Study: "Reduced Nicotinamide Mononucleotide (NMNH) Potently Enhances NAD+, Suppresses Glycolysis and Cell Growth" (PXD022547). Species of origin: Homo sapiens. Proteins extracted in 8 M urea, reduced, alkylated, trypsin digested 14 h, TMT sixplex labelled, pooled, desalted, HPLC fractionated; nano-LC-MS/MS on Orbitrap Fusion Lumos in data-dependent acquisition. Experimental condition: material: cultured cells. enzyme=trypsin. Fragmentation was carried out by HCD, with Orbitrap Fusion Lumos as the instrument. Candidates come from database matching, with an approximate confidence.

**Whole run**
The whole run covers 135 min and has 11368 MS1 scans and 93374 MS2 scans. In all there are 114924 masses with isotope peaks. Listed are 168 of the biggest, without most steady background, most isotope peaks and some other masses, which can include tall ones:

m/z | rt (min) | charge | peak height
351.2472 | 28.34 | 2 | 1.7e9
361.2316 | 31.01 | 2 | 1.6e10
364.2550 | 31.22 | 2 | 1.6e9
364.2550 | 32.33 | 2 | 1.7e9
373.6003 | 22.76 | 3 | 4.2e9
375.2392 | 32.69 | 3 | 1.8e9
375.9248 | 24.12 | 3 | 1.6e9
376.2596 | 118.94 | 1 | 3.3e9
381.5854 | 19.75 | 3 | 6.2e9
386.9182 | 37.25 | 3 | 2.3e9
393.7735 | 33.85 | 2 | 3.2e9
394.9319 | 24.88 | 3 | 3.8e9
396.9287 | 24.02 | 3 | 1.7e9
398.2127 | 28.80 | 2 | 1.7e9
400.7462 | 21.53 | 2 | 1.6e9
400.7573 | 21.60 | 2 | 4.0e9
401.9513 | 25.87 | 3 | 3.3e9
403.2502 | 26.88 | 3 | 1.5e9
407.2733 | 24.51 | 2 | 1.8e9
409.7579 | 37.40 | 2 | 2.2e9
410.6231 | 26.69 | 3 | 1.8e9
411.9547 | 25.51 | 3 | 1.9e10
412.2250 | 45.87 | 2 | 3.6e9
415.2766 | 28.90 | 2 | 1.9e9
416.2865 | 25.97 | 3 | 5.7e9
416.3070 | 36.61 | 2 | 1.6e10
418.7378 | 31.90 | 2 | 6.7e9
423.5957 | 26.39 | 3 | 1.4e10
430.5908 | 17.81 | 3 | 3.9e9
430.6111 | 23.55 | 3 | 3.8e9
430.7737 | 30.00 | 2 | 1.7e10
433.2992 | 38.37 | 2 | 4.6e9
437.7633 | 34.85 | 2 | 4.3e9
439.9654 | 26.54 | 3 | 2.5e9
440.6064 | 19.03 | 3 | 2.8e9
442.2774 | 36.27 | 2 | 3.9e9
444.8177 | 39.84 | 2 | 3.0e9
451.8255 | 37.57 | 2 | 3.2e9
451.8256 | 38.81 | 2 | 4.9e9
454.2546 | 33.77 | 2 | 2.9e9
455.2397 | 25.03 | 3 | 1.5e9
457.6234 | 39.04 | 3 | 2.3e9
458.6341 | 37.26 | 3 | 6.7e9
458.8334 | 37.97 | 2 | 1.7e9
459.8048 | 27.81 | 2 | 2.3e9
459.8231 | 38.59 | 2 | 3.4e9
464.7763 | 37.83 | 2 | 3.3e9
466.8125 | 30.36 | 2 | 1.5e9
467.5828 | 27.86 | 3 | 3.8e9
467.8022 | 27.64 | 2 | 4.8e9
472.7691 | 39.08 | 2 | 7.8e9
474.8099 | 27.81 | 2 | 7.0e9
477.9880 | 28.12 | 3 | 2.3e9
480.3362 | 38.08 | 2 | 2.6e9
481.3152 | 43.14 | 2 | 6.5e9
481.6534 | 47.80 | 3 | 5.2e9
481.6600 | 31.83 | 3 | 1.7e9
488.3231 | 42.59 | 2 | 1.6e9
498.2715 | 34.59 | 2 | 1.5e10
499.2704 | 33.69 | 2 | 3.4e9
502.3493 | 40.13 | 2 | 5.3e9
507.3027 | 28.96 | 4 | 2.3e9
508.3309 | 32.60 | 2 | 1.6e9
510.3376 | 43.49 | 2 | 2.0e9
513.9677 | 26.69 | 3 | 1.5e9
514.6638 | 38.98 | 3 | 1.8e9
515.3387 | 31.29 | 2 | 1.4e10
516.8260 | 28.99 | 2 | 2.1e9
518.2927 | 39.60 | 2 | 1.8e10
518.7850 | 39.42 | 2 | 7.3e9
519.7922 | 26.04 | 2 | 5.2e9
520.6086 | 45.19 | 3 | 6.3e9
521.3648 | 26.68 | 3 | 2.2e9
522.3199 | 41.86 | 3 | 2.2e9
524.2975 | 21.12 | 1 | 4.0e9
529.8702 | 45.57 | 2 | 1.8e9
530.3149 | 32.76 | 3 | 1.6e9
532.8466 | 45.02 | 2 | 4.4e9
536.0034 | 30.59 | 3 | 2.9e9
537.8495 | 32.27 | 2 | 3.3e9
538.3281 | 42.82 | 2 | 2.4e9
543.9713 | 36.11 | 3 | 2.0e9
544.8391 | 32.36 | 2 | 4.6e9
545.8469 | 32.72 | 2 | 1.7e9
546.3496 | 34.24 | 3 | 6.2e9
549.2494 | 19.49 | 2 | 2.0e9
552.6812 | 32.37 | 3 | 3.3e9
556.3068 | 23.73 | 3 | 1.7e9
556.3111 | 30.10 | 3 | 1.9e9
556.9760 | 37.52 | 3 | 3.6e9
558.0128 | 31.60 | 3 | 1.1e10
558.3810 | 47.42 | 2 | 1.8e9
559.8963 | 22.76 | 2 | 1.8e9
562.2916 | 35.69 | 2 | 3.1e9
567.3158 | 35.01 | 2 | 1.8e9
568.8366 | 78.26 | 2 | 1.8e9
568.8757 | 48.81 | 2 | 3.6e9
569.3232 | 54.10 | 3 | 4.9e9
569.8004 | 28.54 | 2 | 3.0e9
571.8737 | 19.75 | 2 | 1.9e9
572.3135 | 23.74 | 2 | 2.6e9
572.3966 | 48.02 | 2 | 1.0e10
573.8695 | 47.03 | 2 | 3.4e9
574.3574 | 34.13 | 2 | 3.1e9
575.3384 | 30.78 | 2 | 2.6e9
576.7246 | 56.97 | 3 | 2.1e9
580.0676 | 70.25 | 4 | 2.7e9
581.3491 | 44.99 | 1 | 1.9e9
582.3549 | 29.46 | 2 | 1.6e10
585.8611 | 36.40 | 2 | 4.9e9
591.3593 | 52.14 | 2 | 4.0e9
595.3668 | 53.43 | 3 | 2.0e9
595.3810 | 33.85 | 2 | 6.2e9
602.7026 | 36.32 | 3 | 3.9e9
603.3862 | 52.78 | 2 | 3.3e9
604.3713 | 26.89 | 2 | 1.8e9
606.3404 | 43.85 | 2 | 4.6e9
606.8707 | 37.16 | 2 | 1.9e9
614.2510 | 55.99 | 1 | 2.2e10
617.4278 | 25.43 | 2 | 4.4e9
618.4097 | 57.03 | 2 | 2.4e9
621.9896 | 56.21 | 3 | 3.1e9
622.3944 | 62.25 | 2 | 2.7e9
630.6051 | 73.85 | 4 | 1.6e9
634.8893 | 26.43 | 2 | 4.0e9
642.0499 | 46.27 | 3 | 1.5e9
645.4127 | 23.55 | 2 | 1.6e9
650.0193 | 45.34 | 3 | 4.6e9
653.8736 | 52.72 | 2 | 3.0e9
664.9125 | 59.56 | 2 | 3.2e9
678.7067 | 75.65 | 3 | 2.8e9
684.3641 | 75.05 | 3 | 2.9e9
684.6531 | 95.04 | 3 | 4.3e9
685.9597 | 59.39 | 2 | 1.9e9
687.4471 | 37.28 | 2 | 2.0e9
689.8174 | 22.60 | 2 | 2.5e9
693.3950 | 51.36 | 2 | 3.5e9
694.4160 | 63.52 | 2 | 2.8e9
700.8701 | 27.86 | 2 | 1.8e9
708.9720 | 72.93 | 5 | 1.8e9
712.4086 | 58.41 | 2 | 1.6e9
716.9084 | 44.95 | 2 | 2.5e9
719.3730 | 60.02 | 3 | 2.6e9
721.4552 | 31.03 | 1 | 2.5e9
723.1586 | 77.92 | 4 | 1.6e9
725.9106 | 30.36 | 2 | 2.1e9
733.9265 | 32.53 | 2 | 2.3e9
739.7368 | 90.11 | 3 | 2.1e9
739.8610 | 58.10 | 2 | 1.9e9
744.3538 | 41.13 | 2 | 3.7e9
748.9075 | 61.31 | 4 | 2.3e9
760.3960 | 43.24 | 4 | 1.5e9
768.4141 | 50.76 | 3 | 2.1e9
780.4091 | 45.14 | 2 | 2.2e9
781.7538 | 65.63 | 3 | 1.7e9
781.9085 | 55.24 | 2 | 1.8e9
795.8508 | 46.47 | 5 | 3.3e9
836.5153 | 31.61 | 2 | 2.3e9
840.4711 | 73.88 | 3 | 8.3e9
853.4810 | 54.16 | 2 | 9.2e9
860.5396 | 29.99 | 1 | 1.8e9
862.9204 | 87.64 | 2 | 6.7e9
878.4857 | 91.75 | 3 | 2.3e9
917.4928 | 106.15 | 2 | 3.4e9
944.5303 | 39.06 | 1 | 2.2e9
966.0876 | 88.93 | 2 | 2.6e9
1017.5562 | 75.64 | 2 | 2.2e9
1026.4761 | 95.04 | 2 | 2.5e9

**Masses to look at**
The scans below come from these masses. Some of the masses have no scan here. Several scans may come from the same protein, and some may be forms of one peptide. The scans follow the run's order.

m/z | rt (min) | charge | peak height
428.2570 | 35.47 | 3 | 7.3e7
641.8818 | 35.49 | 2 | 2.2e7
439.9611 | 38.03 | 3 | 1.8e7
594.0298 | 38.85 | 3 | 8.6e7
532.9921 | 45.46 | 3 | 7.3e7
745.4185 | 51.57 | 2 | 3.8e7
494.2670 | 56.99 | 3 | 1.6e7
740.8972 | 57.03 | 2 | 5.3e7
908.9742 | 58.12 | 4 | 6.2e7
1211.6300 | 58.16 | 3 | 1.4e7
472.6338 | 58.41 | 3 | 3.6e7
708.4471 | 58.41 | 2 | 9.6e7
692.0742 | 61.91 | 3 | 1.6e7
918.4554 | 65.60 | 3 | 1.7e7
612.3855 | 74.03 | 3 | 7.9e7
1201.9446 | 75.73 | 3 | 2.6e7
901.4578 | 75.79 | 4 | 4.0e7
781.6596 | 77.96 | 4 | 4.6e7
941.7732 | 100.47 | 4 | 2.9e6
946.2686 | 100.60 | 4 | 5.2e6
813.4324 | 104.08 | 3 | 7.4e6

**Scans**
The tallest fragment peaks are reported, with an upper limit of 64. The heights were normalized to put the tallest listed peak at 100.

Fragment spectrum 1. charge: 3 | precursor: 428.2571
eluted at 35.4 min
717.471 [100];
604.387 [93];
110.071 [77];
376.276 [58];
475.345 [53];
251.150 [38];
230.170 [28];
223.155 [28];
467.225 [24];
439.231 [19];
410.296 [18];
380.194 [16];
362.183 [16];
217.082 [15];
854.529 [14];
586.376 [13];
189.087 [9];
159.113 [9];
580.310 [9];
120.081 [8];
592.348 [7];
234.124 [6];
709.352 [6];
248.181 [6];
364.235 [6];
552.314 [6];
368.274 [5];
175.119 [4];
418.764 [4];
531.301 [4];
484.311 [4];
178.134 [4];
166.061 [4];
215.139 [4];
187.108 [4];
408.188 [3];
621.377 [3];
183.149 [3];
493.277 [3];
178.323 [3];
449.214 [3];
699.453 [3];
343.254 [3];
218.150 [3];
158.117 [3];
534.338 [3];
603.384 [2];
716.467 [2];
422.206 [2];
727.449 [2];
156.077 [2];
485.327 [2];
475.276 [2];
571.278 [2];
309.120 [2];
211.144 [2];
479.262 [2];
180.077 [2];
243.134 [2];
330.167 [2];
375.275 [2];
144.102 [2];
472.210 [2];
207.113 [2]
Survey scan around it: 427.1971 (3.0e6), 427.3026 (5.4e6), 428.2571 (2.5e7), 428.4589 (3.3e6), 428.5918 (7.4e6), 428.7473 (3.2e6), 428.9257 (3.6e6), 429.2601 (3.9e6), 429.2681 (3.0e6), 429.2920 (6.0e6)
What each peak is: 717.47 is y4, 604.39 is y3, 110.07 is immonium H, 376.28 is y1, 475.35 is y2, 251.15 is LH internal, 230.17 is whole tag, 223.16 is LH-CO internal, 467.23 is SELH internal, 380.19 is ELH internal, 362.18 is ELH-H2O internal, 217.08 is SE internal, 854.53 is y5, 586.38 is y3-H2O, 189.09 is SE-CO internal, 159.11 is a2, 592.35 is y8++, 364.24 is LHL internal, 418.76 is y5-H2O++, 484.31 is y6++, 215.14 is EL-CO internal, 187.11 is b2, 493.28 is ELHL internal, 479.26 is HLEV internal, 243.13 is EL internal, 330.17 is SEL internal
Peptide call: VSELHLEVK(+229.16) (confident, 99%)

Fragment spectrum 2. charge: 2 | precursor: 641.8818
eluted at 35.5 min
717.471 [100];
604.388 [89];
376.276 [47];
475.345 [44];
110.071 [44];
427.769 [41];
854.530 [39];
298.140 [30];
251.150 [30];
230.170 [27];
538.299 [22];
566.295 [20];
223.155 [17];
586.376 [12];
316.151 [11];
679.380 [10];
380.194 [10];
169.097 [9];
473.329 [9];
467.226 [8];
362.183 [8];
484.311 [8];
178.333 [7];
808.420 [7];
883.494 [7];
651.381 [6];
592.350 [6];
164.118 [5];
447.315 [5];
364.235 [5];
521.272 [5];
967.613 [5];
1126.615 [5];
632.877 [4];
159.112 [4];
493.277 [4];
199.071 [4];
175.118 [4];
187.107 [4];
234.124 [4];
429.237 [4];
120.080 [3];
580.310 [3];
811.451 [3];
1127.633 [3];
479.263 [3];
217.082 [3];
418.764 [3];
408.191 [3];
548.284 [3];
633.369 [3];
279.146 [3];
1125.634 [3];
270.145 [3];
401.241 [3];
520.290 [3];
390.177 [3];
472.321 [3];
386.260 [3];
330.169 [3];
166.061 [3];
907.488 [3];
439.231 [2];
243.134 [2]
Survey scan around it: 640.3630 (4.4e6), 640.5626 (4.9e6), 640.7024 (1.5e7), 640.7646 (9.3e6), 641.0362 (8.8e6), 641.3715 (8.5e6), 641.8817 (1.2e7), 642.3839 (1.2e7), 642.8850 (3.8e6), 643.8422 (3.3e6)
Same neutral mass as scan 1, at another charge and at about the same time. The peaks in common include that scan's b2, y1, y2, y3, y4, y5, y6++ and y8++.
What each peak is: 717.47 is y4, 604.39 is y3, 376.28 is y1, 475.35 is y2, 110.07 is immonium H, 427.77 is y5++, 854.53 is y5, 298.14 is b3-H2O, 251.15 is LH internal, 230.17 is whole tag, 538.30 is a5, 566.30 is b5, 223.16 is LH-CO internal, 586.38 is y3-H2O, 316.15 is b3, 679.38 is b6, 380.19 is ELH internal, 169.10 is b2-H2O, 467.23 is SELH internal, 362.18 is ELH-H2O internal, 484.31 is y6++, 808.42 is b7, 651.38 is a6, 592.35 is y8++, 364.24 is LHL internal, 967.61 is y6, 632.88 is p-H2O++, 159.11 is a2, 493.28 is ELHL internal, 199.07 is SE-H2O internal, 187.11 is b2, 429.24 is b4, 479.26 is HLEV internal, 217.08 is SE internal, 418.76 is y5-H2O++, 548.28 is b5-H2O, 633.37 is p-NH3++, 401.24 is a4, 330.17 is SEL internal, 907.49 is b8, 243.13 is EL internal
Peptide call: VSELHLEVK(+229.16) (confident, 99%)

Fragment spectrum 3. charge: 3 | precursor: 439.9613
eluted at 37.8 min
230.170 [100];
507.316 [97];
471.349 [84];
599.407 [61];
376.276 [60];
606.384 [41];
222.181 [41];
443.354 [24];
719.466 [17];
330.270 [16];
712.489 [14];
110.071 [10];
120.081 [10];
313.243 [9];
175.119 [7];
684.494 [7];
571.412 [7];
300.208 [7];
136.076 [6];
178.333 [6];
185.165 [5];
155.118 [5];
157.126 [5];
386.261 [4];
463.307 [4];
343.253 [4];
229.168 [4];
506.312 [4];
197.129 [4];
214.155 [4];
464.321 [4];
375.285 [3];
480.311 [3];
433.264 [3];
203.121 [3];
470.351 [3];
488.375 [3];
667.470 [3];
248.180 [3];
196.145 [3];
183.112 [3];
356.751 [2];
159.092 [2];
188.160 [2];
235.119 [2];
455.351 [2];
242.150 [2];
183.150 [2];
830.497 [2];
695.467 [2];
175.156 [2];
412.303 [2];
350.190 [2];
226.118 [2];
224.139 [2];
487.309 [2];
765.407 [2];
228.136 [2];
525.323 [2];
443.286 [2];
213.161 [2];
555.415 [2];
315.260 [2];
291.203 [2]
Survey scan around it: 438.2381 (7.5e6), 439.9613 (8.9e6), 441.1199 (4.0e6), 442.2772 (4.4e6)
What each peak is: 230.17 is whole tag, 507.32 is y2, 471.35 is b2, 599.41 is b3, 376.28 is y1, 606.38 is y3, 443.35 is a2, 719.47 is y4, 330.27 is a1, 712.49 is b4, 684.49 is a4, 571.41 is a3, 300.21 is b3++, 185.17 is LV-CO internal, 214.16 is IQ-CO internal, 356.75 is b4++, 242.15 is IQ internal, 830.50 is y5-NH3, 695.47 is b4-NH3, 213.16 is LV internal, 291.20 is b3-H2O++
Peptide call: K(+229.16)IQLVMK(+229.16) (leaning, 75%)

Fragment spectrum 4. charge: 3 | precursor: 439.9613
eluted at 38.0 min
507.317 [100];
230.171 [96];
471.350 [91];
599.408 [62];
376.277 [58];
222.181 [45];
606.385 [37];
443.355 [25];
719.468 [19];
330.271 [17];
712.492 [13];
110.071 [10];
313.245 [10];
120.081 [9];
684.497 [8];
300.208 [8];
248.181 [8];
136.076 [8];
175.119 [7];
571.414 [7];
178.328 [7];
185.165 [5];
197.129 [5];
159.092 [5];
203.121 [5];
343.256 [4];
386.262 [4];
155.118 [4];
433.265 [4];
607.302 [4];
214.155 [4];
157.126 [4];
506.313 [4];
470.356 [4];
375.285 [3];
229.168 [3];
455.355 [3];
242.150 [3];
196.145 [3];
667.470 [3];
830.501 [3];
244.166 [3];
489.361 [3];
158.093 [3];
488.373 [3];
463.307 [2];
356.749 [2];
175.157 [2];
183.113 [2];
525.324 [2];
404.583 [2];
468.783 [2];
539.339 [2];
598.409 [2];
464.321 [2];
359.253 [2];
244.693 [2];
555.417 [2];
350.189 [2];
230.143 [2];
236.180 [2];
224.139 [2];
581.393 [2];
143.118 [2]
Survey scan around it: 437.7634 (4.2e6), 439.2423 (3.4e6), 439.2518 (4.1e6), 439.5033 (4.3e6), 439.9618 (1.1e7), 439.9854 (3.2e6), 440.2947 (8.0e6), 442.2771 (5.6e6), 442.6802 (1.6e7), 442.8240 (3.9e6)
What each peak is: 507.32 is y2, 230.17 is whole tag, 471.35 is b2, 599.41 is b3, 376.28 is y1, 606.39 is y3, 443.36 is a2, 719.47 is y4, 330.27 is a1, 712.49 is b4, 684.50 is a4, 300.21 is b3++, 571.41 is a3, 214.16 is IQ-CO internal, 242.15 is IQ internal, 830.50 is y5-NH3, 356.75 is b4++, 359.25 is y1-NH3, 236.18 is b2++, 581.39 is b3-H2O
Peptide call: K(+229.16)IQLVMK(+229.16) (leaning, 70%)

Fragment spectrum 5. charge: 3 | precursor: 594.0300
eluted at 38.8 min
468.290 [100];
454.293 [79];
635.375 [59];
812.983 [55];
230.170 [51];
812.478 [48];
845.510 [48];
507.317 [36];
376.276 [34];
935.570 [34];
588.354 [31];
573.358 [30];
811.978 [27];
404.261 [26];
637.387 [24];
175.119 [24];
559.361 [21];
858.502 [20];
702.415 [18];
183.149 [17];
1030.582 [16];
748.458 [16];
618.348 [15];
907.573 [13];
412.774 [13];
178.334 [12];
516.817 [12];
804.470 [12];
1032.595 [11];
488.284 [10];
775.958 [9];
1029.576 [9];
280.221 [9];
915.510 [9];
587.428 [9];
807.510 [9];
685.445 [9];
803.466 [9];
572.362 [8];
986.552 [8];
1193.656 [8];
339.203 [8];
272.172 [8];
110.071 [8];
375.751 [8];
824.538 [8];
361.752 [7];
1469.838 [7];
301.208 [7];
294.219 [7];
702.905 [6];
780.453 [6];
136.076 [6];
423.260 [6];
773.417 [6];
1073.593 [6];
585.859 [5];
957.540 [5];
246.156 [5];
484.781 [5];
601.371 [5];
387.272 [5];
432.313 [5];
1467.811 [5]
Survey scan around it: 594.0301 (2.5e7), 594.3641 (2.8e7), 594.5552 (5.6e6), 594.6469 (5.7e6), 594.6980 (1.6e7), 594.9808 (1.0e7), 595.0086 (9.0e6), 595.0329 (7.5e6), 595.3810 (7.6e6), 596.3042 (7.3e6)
What each peak is: 468.29 is b4++, 635.38 is y3, 230.17 is whole tag, 845.51 is y5, 507.32 is y2, 376.28 is y1, 935.57 is b4, 588.35 is p-NH3+++, 573.36 is b6++, 404.26 is b3++, 637.39 is b7++, 748.46 is y4, 618.35 is y3-NH3, 907.57 is a4, 516.82 is b5++, 587.43 is b1, 807.51 is b3, 1193.66 is y8, 339.20 is QPI internal, 375.75 is b2++, 294.22 is b1++, 702.91 is b8++, 136.08 is immonium Y, 423.26 is y5++
Peptide call: (+229.16)-K(+229.16)YGQPIQMK(+229.16) (confident, 99%)

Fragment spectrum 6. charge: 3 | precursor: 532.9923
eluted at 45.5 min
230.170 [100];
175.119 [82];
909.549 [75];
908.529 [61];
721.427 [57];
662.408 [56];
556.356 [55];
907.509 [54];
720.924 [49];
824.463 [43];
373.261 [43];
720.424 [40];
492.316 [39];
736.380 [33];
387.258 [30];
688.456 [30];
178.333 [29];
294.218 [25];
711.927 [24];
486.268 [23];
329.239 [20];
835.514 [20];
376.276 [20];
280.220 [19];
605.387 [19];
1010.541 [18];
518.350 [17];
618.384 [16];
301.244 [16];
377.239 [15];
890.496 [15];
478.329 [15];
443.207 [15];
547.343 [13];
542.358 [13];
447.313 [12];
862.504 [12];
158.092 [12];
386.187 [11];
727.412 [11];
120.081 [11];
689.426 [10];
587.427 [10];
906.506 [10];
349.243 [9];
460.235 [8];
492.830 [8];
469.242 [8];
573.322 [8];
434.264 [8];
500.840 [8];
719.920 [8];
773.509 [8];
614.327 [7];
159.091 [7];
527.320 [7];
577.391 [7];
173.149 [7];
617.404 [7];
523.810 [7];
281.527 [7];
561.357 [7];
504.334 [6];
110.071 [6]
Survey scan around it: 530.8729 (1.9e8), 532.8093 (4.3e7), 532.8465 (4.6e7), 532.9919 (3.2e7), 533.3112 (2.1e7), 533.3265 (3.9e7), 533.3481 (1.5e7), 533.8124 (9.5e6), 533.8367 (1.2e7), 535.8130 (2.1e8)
What each peak is: 230.17 is whole tag, 175.12 is y1, 556.36 is b5++, 824.46 is y7, 387.26 is b2++, 294.22 is b1++, 711.93 is b8++, 486.27 is y4, 1010.54 is y8, 158.09 is y1-NH3, 727.41 is y6, 587.43 is b1, 469.24 is y4-NH3, 773.51 is b2, 614.33 is y5, 159.09 is immonium W, 527.32 is p-NH3+++
Peptide call: (+229.16)-K(+229.16)WPLQPVDR (confident, 99%)
Likely interfering peptide: (+229.16)-VYLGPMR/2 at m/z 532.81, with 460.24 is y4, 573.32 is y5, 605.39 is b3, 662.41 is b4, 736.38 is y6, 890.50 is b6

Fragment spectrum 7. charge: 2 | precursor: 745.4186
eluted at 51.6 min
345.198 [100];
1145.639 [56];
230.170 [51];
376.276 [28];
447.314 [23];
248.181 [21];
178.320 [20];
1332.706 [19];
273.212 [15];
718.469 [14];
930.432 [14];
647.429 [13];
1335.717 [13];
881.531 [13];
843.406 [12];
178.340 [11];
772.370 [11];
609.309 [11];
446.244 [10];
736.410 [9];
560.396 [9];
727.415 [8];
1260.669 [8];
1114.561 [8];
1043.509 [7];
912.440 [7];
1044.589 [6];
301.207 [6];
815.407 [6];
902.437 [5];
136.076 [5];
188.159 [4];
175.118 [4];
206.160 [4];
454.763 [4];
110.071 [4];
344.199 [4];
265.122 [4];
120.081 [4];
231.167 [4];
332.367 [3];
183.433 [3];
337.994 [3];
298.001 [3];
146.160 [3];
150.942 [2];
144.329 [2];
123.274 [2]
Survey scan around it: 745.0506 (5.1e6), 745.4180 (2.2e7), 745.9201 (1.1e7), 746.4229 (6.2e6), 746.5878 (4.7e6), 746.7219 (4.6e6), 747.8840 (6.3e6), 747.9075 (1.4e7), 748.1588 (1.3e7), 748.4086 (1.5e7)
What each peak is: 345.20 is b1, 1145.64 is y8, 230.17 is whole tag, 376.28 is y1, 447.31 is y2, 718.47 is y5, 930.43 is b6, 647.43 is y4, 881.53 is y6, 843.41 is b5, 772.37 is b4, 609.31 is b3, 446.24 is b2, 736.41 is p-H2O++, 560.40 is y3, 1114.56 is b8, 1043.51 is b7, 912.44 is b6-H2O, 1044.59 is y7, 815.41 is a5, 136.08 is immonium Y
Peptide call: (+229.16)-N(+0.98)TYYASIAK(+229.16) (confident, 99%)

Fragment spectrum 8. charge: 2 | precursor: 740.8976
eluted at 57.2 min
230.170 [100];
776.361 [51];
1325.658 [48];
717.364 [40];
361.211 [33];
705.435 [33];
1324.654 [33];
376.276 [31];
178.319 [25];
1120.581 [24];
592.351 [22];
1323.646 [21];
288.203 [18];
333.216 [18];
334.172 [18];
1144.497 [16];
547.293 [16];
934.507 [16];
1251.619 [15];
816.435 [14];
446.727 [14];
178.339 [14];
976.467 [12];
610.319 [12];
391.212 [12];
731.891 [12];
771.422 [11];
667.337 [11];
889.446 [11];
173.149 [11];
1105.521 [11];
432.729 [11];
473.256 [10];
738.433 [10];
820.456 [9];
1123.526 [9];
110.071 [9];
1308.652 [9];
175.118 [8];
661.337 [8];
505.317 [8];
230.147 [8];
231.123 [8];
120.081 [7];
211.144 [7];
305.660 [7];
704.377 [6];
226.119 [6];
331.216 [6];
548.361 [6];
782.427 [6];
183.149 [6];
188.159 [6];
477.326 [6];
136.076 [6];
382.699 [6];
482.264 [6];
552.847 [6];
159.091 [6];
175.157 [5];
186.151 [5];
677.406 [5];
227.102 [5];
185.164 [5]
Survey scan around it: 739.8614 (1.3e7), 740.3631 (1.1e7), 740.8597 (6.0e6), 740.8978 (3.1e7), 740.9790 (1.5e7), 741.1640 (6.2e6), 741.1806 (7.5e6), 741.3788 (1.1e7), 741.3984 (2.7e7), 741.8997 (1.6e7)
What each peak is: 230.17 is whole tag, 776.36 is b4, 361.21 is b1, 705.44 is y4, 376.28 is y1, 1120.58 is y7, 592.35 is y3, 333.22 is a1, 547.29 is b2, 934.51 is y6, 976.47 is b6, 731.89 is p-H2O++, 889.45 is b5, 1105.52 is b7, 820.46 is y5, 661.34 is b3, 505.32 is y2, 159.09 is immonium W
Peptide call: (+229.16)-MWNDLSEK(+229.16) (confident, 99%)

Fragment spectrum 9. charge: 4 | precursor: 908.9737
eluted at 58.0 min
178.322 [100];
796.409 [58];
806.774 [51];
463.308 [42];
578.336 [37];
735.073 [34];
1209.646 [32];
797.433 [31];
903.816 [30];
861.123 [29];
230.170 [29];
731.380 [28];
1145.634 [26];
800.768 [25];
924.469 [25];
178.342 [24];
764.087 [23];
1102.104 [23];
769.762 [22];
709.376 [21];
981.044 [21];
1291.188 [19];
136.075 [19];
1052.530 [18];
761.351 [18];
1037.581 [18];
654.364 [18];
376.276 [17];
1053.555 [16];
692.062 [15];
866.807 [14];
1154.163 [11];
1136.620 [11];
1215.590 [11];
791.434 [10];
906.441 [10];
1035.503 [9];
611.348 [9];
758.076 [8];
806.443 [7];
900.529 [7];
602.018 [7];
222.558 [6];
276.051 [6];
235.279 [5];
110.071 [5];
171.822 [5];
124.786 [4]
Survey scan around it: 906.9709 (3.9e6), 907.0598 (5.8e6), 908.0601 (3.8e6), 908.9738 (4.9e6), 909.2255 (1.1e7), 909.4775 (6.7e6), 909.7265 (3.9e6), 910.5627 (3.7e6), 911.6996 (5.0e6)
What each peak is: 796.41 is y5, 806.77 is b15+++, 463.31 is y2, 578.34 is y3, 735.07 is b13+++, 1209.65 is b15++, 903.82 is b17+++, 861.12 is b16+++, 230.17 is whole tag, 731.38 is EEDK(+229.16) internal, 1145.63 is b14++, 924.47 is y6, 764.09 is b14+++, 1102.10 is b13++, 709.38 is y4, 981.04 is b11++, 1291.19 is b16++, 136.08 is immonium Y, 1052.53 is y7, 761.35 is b5, 1037.58 is b12++, 654.36 is b11+++, 376.28 is y1, 692.06 is b12+++, 1136.62 is b14-H2O++, 1215.59 is y8, 1035.50 is y7-NH3, 611.35 is b10+++
Peptide call: (+229.16)-TGEEDK(+229.16)K(+229.16)INEELESQYQQSMDSK(+229.16) (confident, 99%)

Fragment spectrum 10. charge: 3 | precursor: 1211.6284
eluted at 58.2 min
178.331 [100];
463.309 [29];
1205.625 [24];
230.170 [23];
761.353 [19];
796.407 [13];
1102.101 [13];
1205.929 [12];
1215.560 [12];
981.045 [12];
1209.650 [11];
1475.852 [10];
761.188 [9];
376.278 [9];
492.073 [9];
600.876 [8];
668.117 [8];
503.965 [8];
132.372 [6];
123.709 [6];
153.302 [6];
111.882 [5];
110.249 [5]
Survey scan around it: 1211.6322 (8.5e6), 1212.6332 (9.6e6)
The same neutral mass as scan 9, at another charge and at about the same time. The peaks in common include that scan's b5, b11++, b13++, b15++, y1, y2 and y5.
What each peak is: 463.31 is y2, 1205.63 is p-H2O+++, 230.17 is whole tag, 761.35 is b5, 796.41 is y5, 1102.10 is b13++, 981.05 is b11++, 1209.65 is b15++, 1475.85 is b7, 376.28 is y1
Peptide call: (+229.16)-TGEEDK(+229.16)K(+229.16)INEELESQYQQSMDSK(+229.16) (fairly confident, 90%)

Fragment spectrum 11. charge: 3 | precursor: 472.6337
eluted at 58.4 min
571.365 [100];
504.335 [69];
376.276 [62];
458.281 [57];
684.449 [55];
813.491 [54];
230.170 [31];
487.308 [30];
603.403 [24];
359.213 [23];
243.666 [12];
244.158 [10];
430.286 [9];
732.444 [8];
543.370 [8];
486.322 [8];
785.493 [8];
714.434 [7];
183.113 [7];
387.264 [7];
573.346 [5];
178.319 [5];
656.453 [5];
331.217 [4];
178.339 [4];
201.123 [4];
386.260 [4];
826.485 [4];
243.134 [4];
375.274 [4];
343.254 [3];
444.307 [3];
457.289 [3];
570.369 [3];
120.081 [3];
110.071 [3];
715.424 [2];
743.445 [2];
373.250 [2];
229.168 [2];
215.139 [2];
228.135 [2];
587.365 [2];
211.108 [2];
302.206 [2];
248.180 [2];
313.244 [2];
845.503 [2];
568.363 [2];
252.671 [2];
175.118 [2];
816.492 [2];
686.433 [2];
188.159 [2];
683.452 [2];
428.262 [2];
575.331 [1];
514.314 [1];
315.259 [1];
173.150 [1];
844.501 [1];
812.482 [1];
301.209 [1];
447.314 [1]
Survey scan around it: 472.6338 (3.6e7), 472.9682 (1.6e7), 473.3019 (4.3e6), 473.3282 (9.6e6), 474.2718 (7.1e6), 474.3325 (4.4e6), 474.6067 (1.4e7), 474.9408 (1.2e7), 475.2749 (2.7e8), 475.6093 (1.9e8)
What each peak is: 571.37 is b3, 504.34 is y2, 376.28 is y1, 458.28 is b2, 684.45 is b4, 813.49 is b5, 230.17 is whole tag, 487.31 is y2-NH3, 603.40 is y3, 359.21 is b1, 244.16 is y2-NH3++, 430.29 is a2, 732.44 is y4, 543.37 is a3, 486.32 is y2-H2O, 785.49 is a5, 714.43 is y4-H2O, 656.45 is a4, 331.22 is a1, 243.13 is LE internal, 715.42 is y4-NH3, 215.14 is LE-CO internal, 228.14 is VQ internal, 302.21 is y3++, 252.67 is y2++
Peptide call: (+229.16)-EVLLEVQK(+229.16) (confident, 99%)

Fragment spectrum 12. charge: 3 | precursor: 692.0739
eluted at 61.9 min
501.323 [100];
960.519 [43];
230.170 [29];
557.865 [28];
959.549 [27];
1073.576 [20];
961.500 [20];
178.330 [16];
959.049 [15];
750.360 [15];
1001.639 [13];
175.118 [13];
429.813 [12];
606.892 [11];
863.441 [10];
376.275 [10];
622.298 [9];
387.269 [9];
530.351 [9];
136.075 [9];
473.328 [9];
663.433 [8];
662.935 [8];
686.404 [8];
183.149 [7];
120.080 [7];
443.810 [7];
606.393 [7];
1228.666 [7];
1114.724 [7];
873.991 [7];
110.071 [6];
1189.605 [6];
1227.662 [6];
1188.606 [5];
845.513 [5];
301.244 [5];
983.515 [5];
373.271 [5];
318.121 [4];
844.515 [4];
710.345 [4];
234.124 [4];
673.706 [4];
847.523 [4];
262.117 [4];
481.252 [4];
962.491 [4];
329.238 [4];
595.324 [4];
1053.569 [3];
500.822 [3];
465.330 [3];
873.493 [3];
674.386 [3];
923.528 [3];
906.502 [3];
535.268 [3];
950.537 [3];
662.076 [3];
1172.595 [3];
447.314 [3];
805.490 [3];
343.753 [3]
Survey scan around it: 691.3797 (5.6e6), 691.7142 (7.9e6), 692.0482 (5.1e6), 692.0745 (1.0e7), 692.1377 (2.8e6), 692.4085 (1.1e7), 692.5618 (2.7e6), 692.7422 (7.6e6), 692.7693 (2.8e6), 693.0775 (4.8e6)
What each peak is: 501.32 is b5++, 230.17 is whole tag, 557.87 is b6++, 1073.58 is y9, 750.36 is y6, 1001.64 is b5, 175.12 is y1, 863.44 is y7, 622.30 is y5, 387.27 is b3++, 663.43 is b8++ isotope, 662.94 is b8++, 686.40 is p-NH3+++, 443.81 is b4++, 606.39 is b7++, 1114.72 is b6, 873.99 is y13++ isotope, 1189.61 is y10 isotope, 1188.61 is y10, 301.24 is a1, 318.12 is y2-NH3, 329.24 is b1, 873.49 is y13++, 535.27 is y4, 805.49 is b11-NH3++, 343.75 is b2++
Peptide call: (+229.16)-VK(+229.16)SIDLPIQSSLC(+57.02)R (confident, 99%)

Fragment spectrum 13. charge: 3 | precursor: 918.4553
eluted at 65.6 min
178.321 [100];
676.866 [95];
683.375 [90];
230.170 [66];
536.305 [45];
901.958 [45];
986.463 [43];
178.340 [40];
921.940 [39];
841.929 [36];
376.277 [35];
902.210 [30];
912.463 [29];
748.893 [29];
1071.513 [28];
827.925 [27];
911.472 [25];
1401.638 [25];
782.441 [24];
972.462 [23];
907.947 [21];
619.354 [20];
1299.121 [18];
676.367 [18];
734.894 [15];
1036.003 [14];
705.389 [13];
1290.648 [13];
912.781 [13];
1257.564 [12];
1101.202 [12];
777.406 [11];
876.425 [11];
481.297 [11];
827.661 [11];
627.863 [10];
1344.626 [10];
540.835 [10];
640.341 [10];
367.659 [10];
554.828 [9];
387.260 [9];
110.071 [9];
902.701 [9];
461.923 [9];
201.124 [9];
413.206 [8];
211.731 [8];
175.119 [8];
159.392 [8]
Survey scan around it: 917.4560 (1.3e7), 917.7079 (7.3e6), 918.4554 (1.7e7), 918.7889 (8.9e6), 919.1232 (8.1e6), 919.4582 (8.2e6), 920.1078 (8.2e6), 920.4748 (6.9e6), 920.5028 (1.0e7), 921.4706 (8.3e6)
What each peak is: 676.87 is b7++, 683.38 is y3, 230.17 is whole tag, 536.31 is y2, 986.46 is b13++, 921.94 is b12++, 841.93 is b11++, 376.28 is y1, 912.46 is p-H2O+++, 748.89 is b9++, 1071.51 is y6, 911.47 is y5, 1401.64 is y10, 782.44 is y4, 619.35 is b6++, 1036.00 is b14++, 705.39 is b8++, 912.78 is p-NH3+++, 1257.56 is y8, 777.41 is b10++, 481.30 is b4++, 1344.63 is y9, 554.83 is b5++, 387.26 is b2++
Peptide call: (+229.16)-WK(+229.16)TSFEDGSGEC(+57.02)EVFC(+57.02)K(+229.16) (fairly confident, 95%)

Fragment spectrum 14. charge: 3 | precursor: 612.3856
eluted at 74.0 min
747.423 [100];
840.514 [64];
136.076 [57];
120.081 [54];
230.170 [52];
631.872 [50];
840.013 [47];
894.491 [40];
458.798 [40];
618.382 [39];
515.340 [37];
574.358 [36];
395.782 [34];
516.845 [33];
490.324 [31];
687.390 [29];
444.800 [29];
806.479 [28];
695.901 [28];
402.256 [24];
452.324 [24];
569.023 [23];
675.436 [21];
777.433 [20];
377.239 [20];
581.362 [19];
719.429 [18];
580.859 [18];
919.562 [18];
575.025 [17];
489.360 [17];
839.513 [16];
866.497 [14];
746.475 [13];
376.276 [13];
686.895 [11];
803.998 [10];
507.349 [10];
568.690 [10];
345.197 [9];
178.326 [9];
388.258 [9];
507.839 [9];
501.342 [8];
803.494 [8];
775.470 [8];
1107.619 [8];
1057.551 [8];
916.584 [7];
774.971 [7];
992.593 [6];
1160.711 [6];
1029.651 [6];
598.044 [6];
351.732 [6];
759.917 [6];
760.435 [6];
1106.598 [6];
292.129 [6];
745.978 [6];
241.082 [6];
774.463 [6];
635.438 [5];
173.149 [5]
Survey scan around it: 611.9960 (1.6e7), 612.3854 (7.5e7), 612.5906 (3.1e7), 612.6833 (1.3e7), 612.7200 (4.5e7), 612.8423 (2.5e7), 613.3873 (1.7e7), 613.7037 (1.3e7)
What each peak is: 230.17 is whole tag, 458.80 is b3++, 515.34 is b4++, 806.48 is y4, 675.44 is y3, 581.36 is b5++ isotope, 580.86 is b5++, 919.56 is y5, 489.36 is y2, 376.28 is y1, 916.58 is b3, 1160.71 is b5
Peptide call: (+229.16)-K(+72.02)EK(+229.16)LMWIK(+229.16) (leaning, 75%)

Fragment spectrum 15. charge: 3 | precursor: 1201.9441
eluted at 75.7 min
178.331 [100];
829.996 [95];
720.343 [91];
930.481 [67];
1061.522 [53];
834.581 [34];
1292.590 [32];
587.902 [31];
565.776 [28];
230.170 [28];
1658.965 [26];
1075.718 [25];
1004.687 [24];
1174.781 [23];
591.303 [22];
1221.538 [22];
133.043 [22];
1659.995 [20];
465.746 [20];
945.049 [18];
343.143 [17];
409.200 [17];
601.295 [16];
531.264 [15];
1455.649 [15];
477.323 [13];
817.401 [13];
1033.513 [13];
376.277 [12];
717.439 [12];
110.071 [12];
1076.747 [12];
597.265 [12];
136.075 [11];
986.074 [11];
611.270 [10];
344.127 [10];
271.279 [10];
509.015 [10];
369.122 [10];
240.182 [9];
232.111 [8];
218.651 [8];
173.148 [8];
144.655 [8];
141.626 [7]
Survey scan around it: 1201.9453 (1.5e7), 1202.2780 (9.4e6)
What each peak is: 830.00 is y13++, 720.34 is b4, 930.48 is b6, 1061.52 is b7, 834.58 is y3, 1292.59 is b9, 587.90 is y7++, 230.17 is whole tag, 1658.97 is y13, 1075.72 is y6, 1004.69 is y5, 1174.78 is y7, 591.30 is b3, 1221.54 is b8, 133.04 is immonium C(cam), 945.05 is y15++, 1455.65 is b10, 477.32 is y2, 817.40 is b5, 376.28 is y1, 717.44 is y10++, 136.08 is immonium Y, 986.07 is y16-NH3++
Peptide call: (+229.16)-MTEEPLMC(+57.02)AYC(+57.02)VTEPGAGSDVAGIK(+229.16)TK(+229.16) picked at isotope +1 (confident, 99%)

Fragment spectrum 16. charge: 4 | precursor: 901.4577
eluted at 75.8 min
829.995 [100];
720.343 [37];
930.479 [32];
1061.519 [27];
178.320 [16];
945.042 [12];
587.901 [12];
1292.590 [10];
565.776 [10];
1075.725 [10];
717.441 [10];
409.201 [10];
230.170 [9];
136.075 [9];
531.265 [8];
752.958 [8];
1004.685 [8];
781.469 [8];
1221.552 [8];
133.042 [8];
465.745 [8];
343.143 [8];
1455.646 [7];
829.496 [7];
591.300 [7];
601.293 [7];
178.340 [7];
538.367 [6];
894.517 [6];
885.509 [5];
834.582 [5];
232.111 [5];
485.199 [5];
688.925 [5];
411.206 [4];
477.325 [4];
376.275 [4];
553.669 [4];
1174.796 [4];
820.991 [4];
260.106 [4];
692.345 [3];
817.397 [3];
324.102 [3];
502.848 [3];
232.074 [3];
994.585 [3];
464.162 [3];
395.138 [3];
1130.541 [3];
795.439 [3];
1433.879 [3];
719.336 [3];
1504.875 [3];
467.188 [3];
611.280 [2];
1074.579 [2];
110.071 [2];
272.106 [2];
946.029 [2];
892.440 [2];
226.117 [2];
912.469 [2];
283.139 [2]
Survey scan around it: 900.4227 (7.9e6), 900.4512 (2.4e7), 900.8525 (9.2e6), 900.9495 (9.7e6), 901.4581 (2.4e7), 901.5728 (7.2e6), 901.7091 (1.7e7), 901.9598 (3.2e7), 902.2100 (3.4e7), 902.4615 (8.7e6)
What each peak is: 830.00 is y13++, 720.34 is b4, 930.48 is b6, 1061.52 is b7, 945.04 is y15++, 587.90 is y7++, 1292.59 is b9, 1075.73 is y6, 717.44 is y10++, 230.17 is whole tag, 136.08 is immonium Y, 752.96 is y11++, 1004.69 is y5, 781.47 is y12++, 1221.55 is b8, 133.04 is immonium C(cam), 1455.65 is b10, 591.30 is b3, 538.37 is y6++, 894.52 is y14++, 885.51 is y14-H2O++, 834.58 is y3, 232.11 is C(+57.02)V-CO internal, 485.20 is PGAGSD internal, 688.93 is y9++, 477.33 is y2, 376.28 is y1, 553.67 is y13+++, 1174.80 is y7, 820.99 is y13-H2O++, 260.11 is C(+57.02)V internal, 692.35 is a4, 817.40 is b5, 324.10 is YC(+57.02) internal, 502.85 is y5++, 232.07 is C(+57.02)A internal, 994.59 is y16++, 395.14 is C(+57.02)AY internal, 1433.88 is y10, 1074.58 is y17++, 226.12 is PGA internal, 912.47 is b6-H2O, 283.14 is PGAG internal
Peptide call: (+229.16)-MTEEPLMC(+57.02)AYC(+57.02)VTEPGAGSDVAGIK(+229.16)TK(+229.16) (confident, 99%)

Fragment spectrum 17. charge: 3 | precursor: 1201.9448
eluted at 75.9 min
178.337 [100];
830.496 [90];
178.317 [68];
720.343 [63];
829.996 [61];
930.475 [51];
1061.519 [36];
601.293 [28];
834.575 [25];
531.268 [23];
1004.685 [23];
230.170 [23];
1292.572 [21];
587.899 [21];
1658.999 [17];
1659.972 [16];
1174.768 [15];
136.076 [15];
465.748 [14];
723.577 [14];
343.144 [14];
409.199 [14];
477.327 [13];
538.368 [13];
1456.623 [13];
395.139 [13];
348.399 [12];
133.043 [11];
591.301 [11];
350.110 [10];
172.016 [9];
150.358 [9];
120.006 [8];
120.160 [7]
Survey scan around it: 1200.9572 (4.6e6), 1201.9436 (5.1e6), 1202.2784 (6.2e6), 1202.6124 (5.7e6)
What each peak is: 830.50 is y13++ isotope, 720.34 is b4, 830.00 is y13++, 930.48 is b6, 1061.52 is b7, 834.58 is y3, 1004.69 is y5, 230.17 is whole tag, 1292.57 is b9, 587.90 is y7++, 1659.00 is y13, 136.08 is immonium Y, 477.33 is y2, 538.37 is y6++, 395.14 is C(+57.02)AY internal, 133.04 is immonium C(cam), 591.30 is b3
Peptide call: (+229.16)-MTEEPLMC(+57.02)AYC(+57.02)VTEPGAGSDVAGIK(+229.16)TK(+229.16) picked at isotope +1 (fairly confident, 90%)

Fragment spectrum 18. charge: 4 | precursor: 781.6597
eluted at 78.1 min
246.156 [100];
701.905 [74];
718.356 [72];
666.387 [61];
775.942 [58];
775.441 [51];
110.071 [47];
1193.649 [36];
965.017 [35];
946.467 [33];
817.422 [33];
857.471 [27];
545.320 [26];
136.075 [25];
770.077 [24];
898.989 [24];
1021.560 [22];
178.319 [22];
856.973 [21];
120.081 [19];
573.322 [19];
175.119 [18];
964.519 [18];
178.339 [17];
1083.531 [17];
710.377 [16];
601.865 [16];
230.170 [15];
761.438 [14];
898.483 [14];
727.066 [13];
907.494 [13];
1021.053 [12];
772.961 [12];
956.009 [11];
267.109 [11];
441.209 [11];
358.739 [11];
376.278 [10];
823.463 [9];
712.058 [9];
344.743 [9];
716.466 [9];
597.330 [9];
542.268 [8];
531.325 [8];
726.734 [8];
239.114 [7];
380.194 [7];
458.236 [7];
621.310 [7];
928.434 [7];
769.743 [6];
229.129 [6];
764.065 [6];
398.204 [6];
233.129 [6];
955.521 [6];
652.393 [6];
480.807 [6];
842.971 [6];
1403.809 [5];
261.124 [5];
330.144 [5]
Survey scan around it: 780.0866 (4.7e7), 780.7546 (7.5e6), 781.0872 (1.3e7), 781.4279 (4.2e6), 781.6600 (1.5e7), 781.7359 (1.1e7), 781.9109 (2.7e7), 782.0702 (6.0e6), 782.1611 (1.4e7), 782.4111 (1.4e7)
What each peak is: 246.16 is y2, 701.91 is b8++, 718.36 is y6, 666.39 is b7++, 775.94 is b9++ isotope, 775.44 is b9++, 110.07 is immonium H, 965.02 is b12++ isotope, 946.47 is y8, 817.42 is y7, 857.47 is b10++ isotope, 545.32 is b5++, 136.08 is immonium Y, 898.99 is b11-NH3++, 1021.56 is b13++ isotope, 856.97 is b10++, 120.08 is immonium F, 175.12 is y1, 964.52 is b12++, 1083.53 is y9, 601.87 is b6++, 230.17 is whole tag, 898.48 is b11-H2O++, 727.07 is b14+++ isotope, 907.49 is b11++, 1021.05 is b13++, 956.01 is b12-NH3++, 267.11 is HE internal, 441.21 is y4-NH3, 358.74 is b2++, 716.47 is b2, 542.27 is y9++, 726.73 is b14+++, 239.11 is HE-CO internal, 380.19 is LHE internal, 458.24 is y4, 621.31 is y5, 769.74 is b15+++, 229.13 is y2-NH3, 233.13 is PY-CO internal, 955.52 is b12-H2O++, 480.81 is b4++, 261.12 is PY internal
Peptide call: (+229.16)-K(+229.16)EPFELEAFYTNLHEVPYPDAR (confident, 99%)

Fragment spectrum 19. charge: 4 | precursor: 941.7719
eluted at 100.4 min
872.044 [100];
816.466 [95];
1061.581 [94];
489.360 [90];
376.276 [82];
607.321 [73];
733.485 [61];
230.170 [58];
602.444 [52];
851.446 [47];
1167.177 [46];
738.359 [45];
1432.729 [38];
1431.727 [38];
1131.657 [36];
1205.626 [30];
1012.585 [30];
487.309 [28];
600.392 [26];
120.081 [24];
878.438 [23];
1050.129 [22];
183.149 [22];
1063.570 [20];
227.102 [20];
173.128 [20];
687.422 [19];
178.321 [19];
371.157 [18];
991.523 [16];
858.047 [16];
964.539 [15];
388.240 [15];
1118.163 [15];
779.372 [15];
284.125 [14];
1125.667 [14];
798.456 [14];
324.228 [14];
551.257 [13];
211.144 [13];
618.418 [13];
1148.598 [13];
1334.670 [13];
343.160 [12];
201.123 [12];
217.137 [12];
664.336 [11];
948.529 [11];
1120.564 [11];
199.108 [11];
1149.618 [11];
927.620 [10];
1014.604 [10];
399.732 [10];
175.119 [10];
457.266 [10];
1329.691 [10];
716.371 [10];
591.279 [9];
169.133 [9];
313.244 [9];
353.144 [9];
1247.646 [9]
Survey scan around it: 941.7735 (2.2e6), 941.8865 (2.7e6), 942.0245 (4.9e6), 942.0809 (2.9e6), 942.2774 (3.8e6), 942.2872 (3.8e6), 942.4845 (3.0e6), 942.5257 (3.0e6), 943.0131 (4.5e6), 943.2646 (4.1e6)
What each peak is: 872.04 is b12++, 816.47 is b6, 1061.58 is y9, 607.32 is y5, 230.17 is whole tag, 851.45 is y7, 1167.18 is b18++, 738.36 is y6, 1432.73 is y13 isotope, 1431.73 is y13, 1131.66 is b17++, 1205.63 is y11, 1012.59 is b8, 487.31 is b3, 600.39 is b4, 120.08 is immonium F, 1050.13 is b16++, 183.15 is PI-CO internal, 227.10 is EP internal, 173.13 is LS-CO internal, 687.42 is b5, 371.16 is PEGS internal, 964.54 is y8, 388.24 is b2, 284.13 is PEG internal, 1125.67 is b9, 798.46 is b6-H2O, 324.23 is PIL internal, 211.14 is PI internal, 618.42 is FLK(+229.16) internal, 1148.60 is y10, 1334.67 is y12, 201.12 is LS internal, 199.11 is EP-CO internal, 927.62 is PVLFLK(+229.16) internal, 1014.60 is b15++, 175.12 is y1, 716.37 is y13++, 591.28 is PSTAYA internal
Peptide call: (+229.16)-SAVLSEPVLFLK(+229.16)PSTAYAPEGSPILMPAYTR (confident, 99%)

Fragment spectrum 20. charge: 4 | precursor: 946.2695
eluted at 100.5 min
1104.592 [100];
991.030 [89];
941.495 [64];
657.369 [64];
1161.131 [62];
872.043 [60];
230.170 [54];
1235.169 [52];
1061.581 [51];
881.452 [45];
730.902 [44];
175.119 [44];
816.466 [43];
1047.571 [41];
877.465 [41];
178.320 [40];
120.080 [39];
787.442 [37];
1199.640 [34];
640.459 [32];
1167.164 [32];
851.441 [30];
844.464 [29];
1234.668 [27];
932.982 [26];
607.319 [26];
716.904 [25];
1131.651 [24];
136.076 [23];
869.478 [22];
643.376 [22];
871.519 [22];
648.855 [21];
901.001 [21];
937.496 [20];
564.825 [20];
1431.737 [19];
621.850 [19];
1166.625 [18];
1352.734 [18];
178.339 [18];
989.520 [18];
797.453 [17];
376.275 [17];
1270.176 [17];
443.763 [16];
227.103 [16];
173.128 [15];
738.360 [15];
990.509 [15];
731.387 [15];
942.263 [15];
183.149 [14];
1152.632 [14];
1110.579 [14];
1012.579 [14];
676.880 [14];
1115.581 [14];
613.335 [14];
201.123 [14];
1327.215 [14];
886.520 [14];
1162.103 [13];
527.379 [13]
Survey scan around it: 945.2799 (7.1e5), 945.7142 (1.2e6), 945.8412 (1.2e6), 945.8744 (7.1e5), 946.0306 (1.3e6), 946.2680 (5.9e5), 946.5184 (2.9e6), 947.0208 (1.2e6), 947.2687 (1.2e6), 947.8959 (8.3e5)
What each peak is: 872.04 is b12++, 230.17 is whole tag, 1061.58 is y9, 175.12 is y1, 816.47 is b6, 120.08 is immonium F, 851.44 is y7, 607.32 is y5, 136.08 is immonium Y, 1431.74 is y13, 738.36 is y6, 1012.58 is b8
Peptide call: (+229.16)-SAVLSEPVLFLK(+229.16)P(+15.99)STAYAPEGSPILMPAYTR picked at isotope +2 (doubtful, 20%) or (+229.16)-SAVLSEPVLFLK(+229.16)PSTAYAP(+15.99)EGSPILMPAYTR picked at isotope +2 (doubtful, 15%)
The peaks do not settle the modification site.

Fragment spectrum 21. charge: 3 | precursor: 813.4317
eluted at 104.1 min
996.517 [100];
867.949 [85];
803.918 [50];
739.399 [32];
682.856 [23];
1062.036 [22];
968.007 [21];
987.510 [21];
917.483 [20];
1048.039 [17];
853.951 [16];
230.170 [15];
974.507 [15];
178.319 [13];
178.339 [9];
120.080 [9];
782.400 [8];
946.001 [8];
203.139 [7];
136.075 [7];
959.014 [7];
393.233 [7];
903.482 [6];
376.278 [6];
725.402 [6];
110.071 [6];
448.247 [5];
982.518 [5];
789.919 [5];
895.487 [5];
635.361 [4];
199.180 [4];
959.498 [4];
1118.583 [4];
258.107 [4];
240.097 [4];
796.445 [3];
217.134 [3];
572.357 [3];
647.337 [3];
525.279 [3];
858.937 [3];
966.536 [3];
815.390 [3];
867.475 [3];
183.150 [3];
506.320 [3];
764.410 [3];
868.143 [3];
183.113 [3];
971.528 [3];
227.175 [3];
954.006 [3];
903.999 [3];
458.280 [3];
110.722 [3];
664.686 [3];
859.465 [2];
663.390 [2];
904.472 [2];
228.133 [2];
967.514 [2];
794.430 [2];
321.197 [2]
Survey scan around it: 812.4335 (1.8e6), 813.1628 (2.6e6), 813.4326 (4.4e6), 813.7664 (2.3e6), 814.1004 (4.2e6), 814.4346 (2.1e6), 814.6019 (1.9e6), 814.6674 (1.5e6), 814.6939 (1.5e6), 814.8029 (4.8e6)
What each peak is: 996.52 is b15++, 867.95 is b12++, 803.92 is b11++, 739.40 is b10++, 682.86 is b9++, 1062.04 is b16++, 968.01 is b14++, 987.51 is b15-H2O++, 917.48 is b13++, 230.17 is whole tag, 120.08 is immonium F, 203.14 is y2, 136.08 is immonium Y, 393.23 is b1, 635.36 is b3, 199.18 is LL-CO internal, 959.50 is b14-NH3++, 1118.58 is b17++, 258.11 is EQ internal, 240.10 is EQ-H2O internal, 647.34 is b8++, 525.28 is b6++, 858.94 is b12-H2O++, 506.32 is b2, 764.41 is b4, 227.18 is LL internal, 228.13 is QV internal
Peptide call: (+229.16)-YLEEERPFAIEQVTGMLLA (confident, 99%)

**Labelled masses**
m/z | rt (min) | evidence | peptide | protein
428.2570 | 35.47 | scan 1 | VSELHLEVK(+229.16) | PACSIN2
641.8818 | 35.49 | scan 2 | VSELHLEVK(+229.16) | PACSIN2
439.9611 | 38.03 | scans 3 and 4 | K(+229.16)IQLVMK(+229.16) (uncertain) | HSPA4L, if the peptide is right
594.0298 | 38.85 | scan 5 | (+229.16)-K(+229.16)YGQPIQMK(+229.16) | HSPA4L
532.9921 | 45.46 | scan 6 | (+229.16)-K(+229.16)WPLQPVDR | RRP8
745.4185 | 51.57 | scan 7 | (+229.16)-N(+0.98)TYYASIAK(+229.16) | ACADM
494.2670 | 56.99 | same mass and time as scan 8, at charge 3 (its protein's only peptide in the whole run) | (+229.16)-MWNDLSEK(+229.16) | UBTF (rests on one peptide)
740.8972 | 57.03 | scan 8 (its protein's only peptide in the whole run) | (+229.16)-MWNDLSEK(+229.16) | UBTF (rests on one peptide)
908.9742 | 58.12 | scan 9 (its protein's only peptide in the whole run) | (+229.16)-TGEEDK(+229.16)K(+229.16)INEELESQYQQSMDSK(+229.16) | SMAP (rests on one peptide)
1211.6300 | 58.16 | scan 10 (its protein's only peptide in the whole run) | (+229.16)-TGEEDK(+229.16)K(+229.16)INEELESQYQQSMDSK(+229.16) | SMAP (rests on one peptide)
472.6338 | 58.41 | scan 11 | (+229.16)-EVLLEVQK(+229.16) | PACSIN2
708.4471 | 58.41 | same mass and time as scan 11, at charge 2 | (+229.16)-EVLLEVQK(+229.16) | PACSIN2
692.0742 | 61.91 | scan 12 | (+229.16)-VK(+229.16)SIDLPIQSSLC(+57.02)R | HSPA4L
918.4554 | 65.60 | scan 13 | (+229.16)-WK(+229.16)TSFEDGSGEC(+57.02)EVFC(+57.02)K(+229.16) | HSPA4L
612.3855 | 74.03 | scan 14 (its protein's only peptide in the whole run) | (+229.16)-K(+72.02)EK(+229.16)LMWIK(+229.16) (uncertain) | UBTF, if the peptide is right (rests on one peptide)
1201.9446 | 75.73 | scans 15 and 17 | (+229.16)-MTEEPLMC(+57.02)AYC(+57.02)VTEPGAGSDVAGIK(+229.16)TK(+229.16) picked at isotope +1 | ACADM
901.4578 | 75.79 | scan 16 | (+229.16)-MTEEPLMC(+57.02)AYC(+57.02)VTEPGAGSDVAGIK(+229.16)TK(+229.16) | ACADM
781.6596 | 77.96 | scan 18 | (+229.16)-K(+229.16)EPFELEAFYTNLHEVPYPDAR | HSPA4L
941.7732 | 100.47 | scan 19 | (+229.16)-SAVLSEPVLFLK(+229.16)PSTAYAPEGSPILMPAYTR | FAHD1
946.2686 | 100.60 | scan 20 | (+229.16)-SAVLSEPVLFLK(+229.16)P(+15.99)STAYAPEGSPILMPAYTR picked at isotope +2 (only a guess) | FAHD1, if the peptide is right
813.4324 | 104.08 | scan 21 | (+229.16)-YLEEERPFAIEQVTGMLLA | HSPA4L

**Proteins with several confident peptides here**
- Scans 1, 2 and 11: 2 peptides of Protein kinase C and casein kinase substrate in neurons protein 2 (PACSIN2, Q9UNF0). These scans cover residues 93-101 and 246-253 of its 486 residues.
- Scans 5, 12, 13, 18 and 21: 5 peptides of Heat shock 70 kDa protein 4L (HSPA4L, O95757). These scans cover residues 105-123, 406-422, 437-458, 577-590 and 683-691 of its 839 residues. Scans 3 and 4 may belong here too.
- Scans 7, 15, 16 and 17: 2 peptides of Medium-chain specific acyl-CoA dehydrogenase, mitochondrial (ACADM, P11310). These scans cover residues 149-175 and 350-358 of its 421 residues.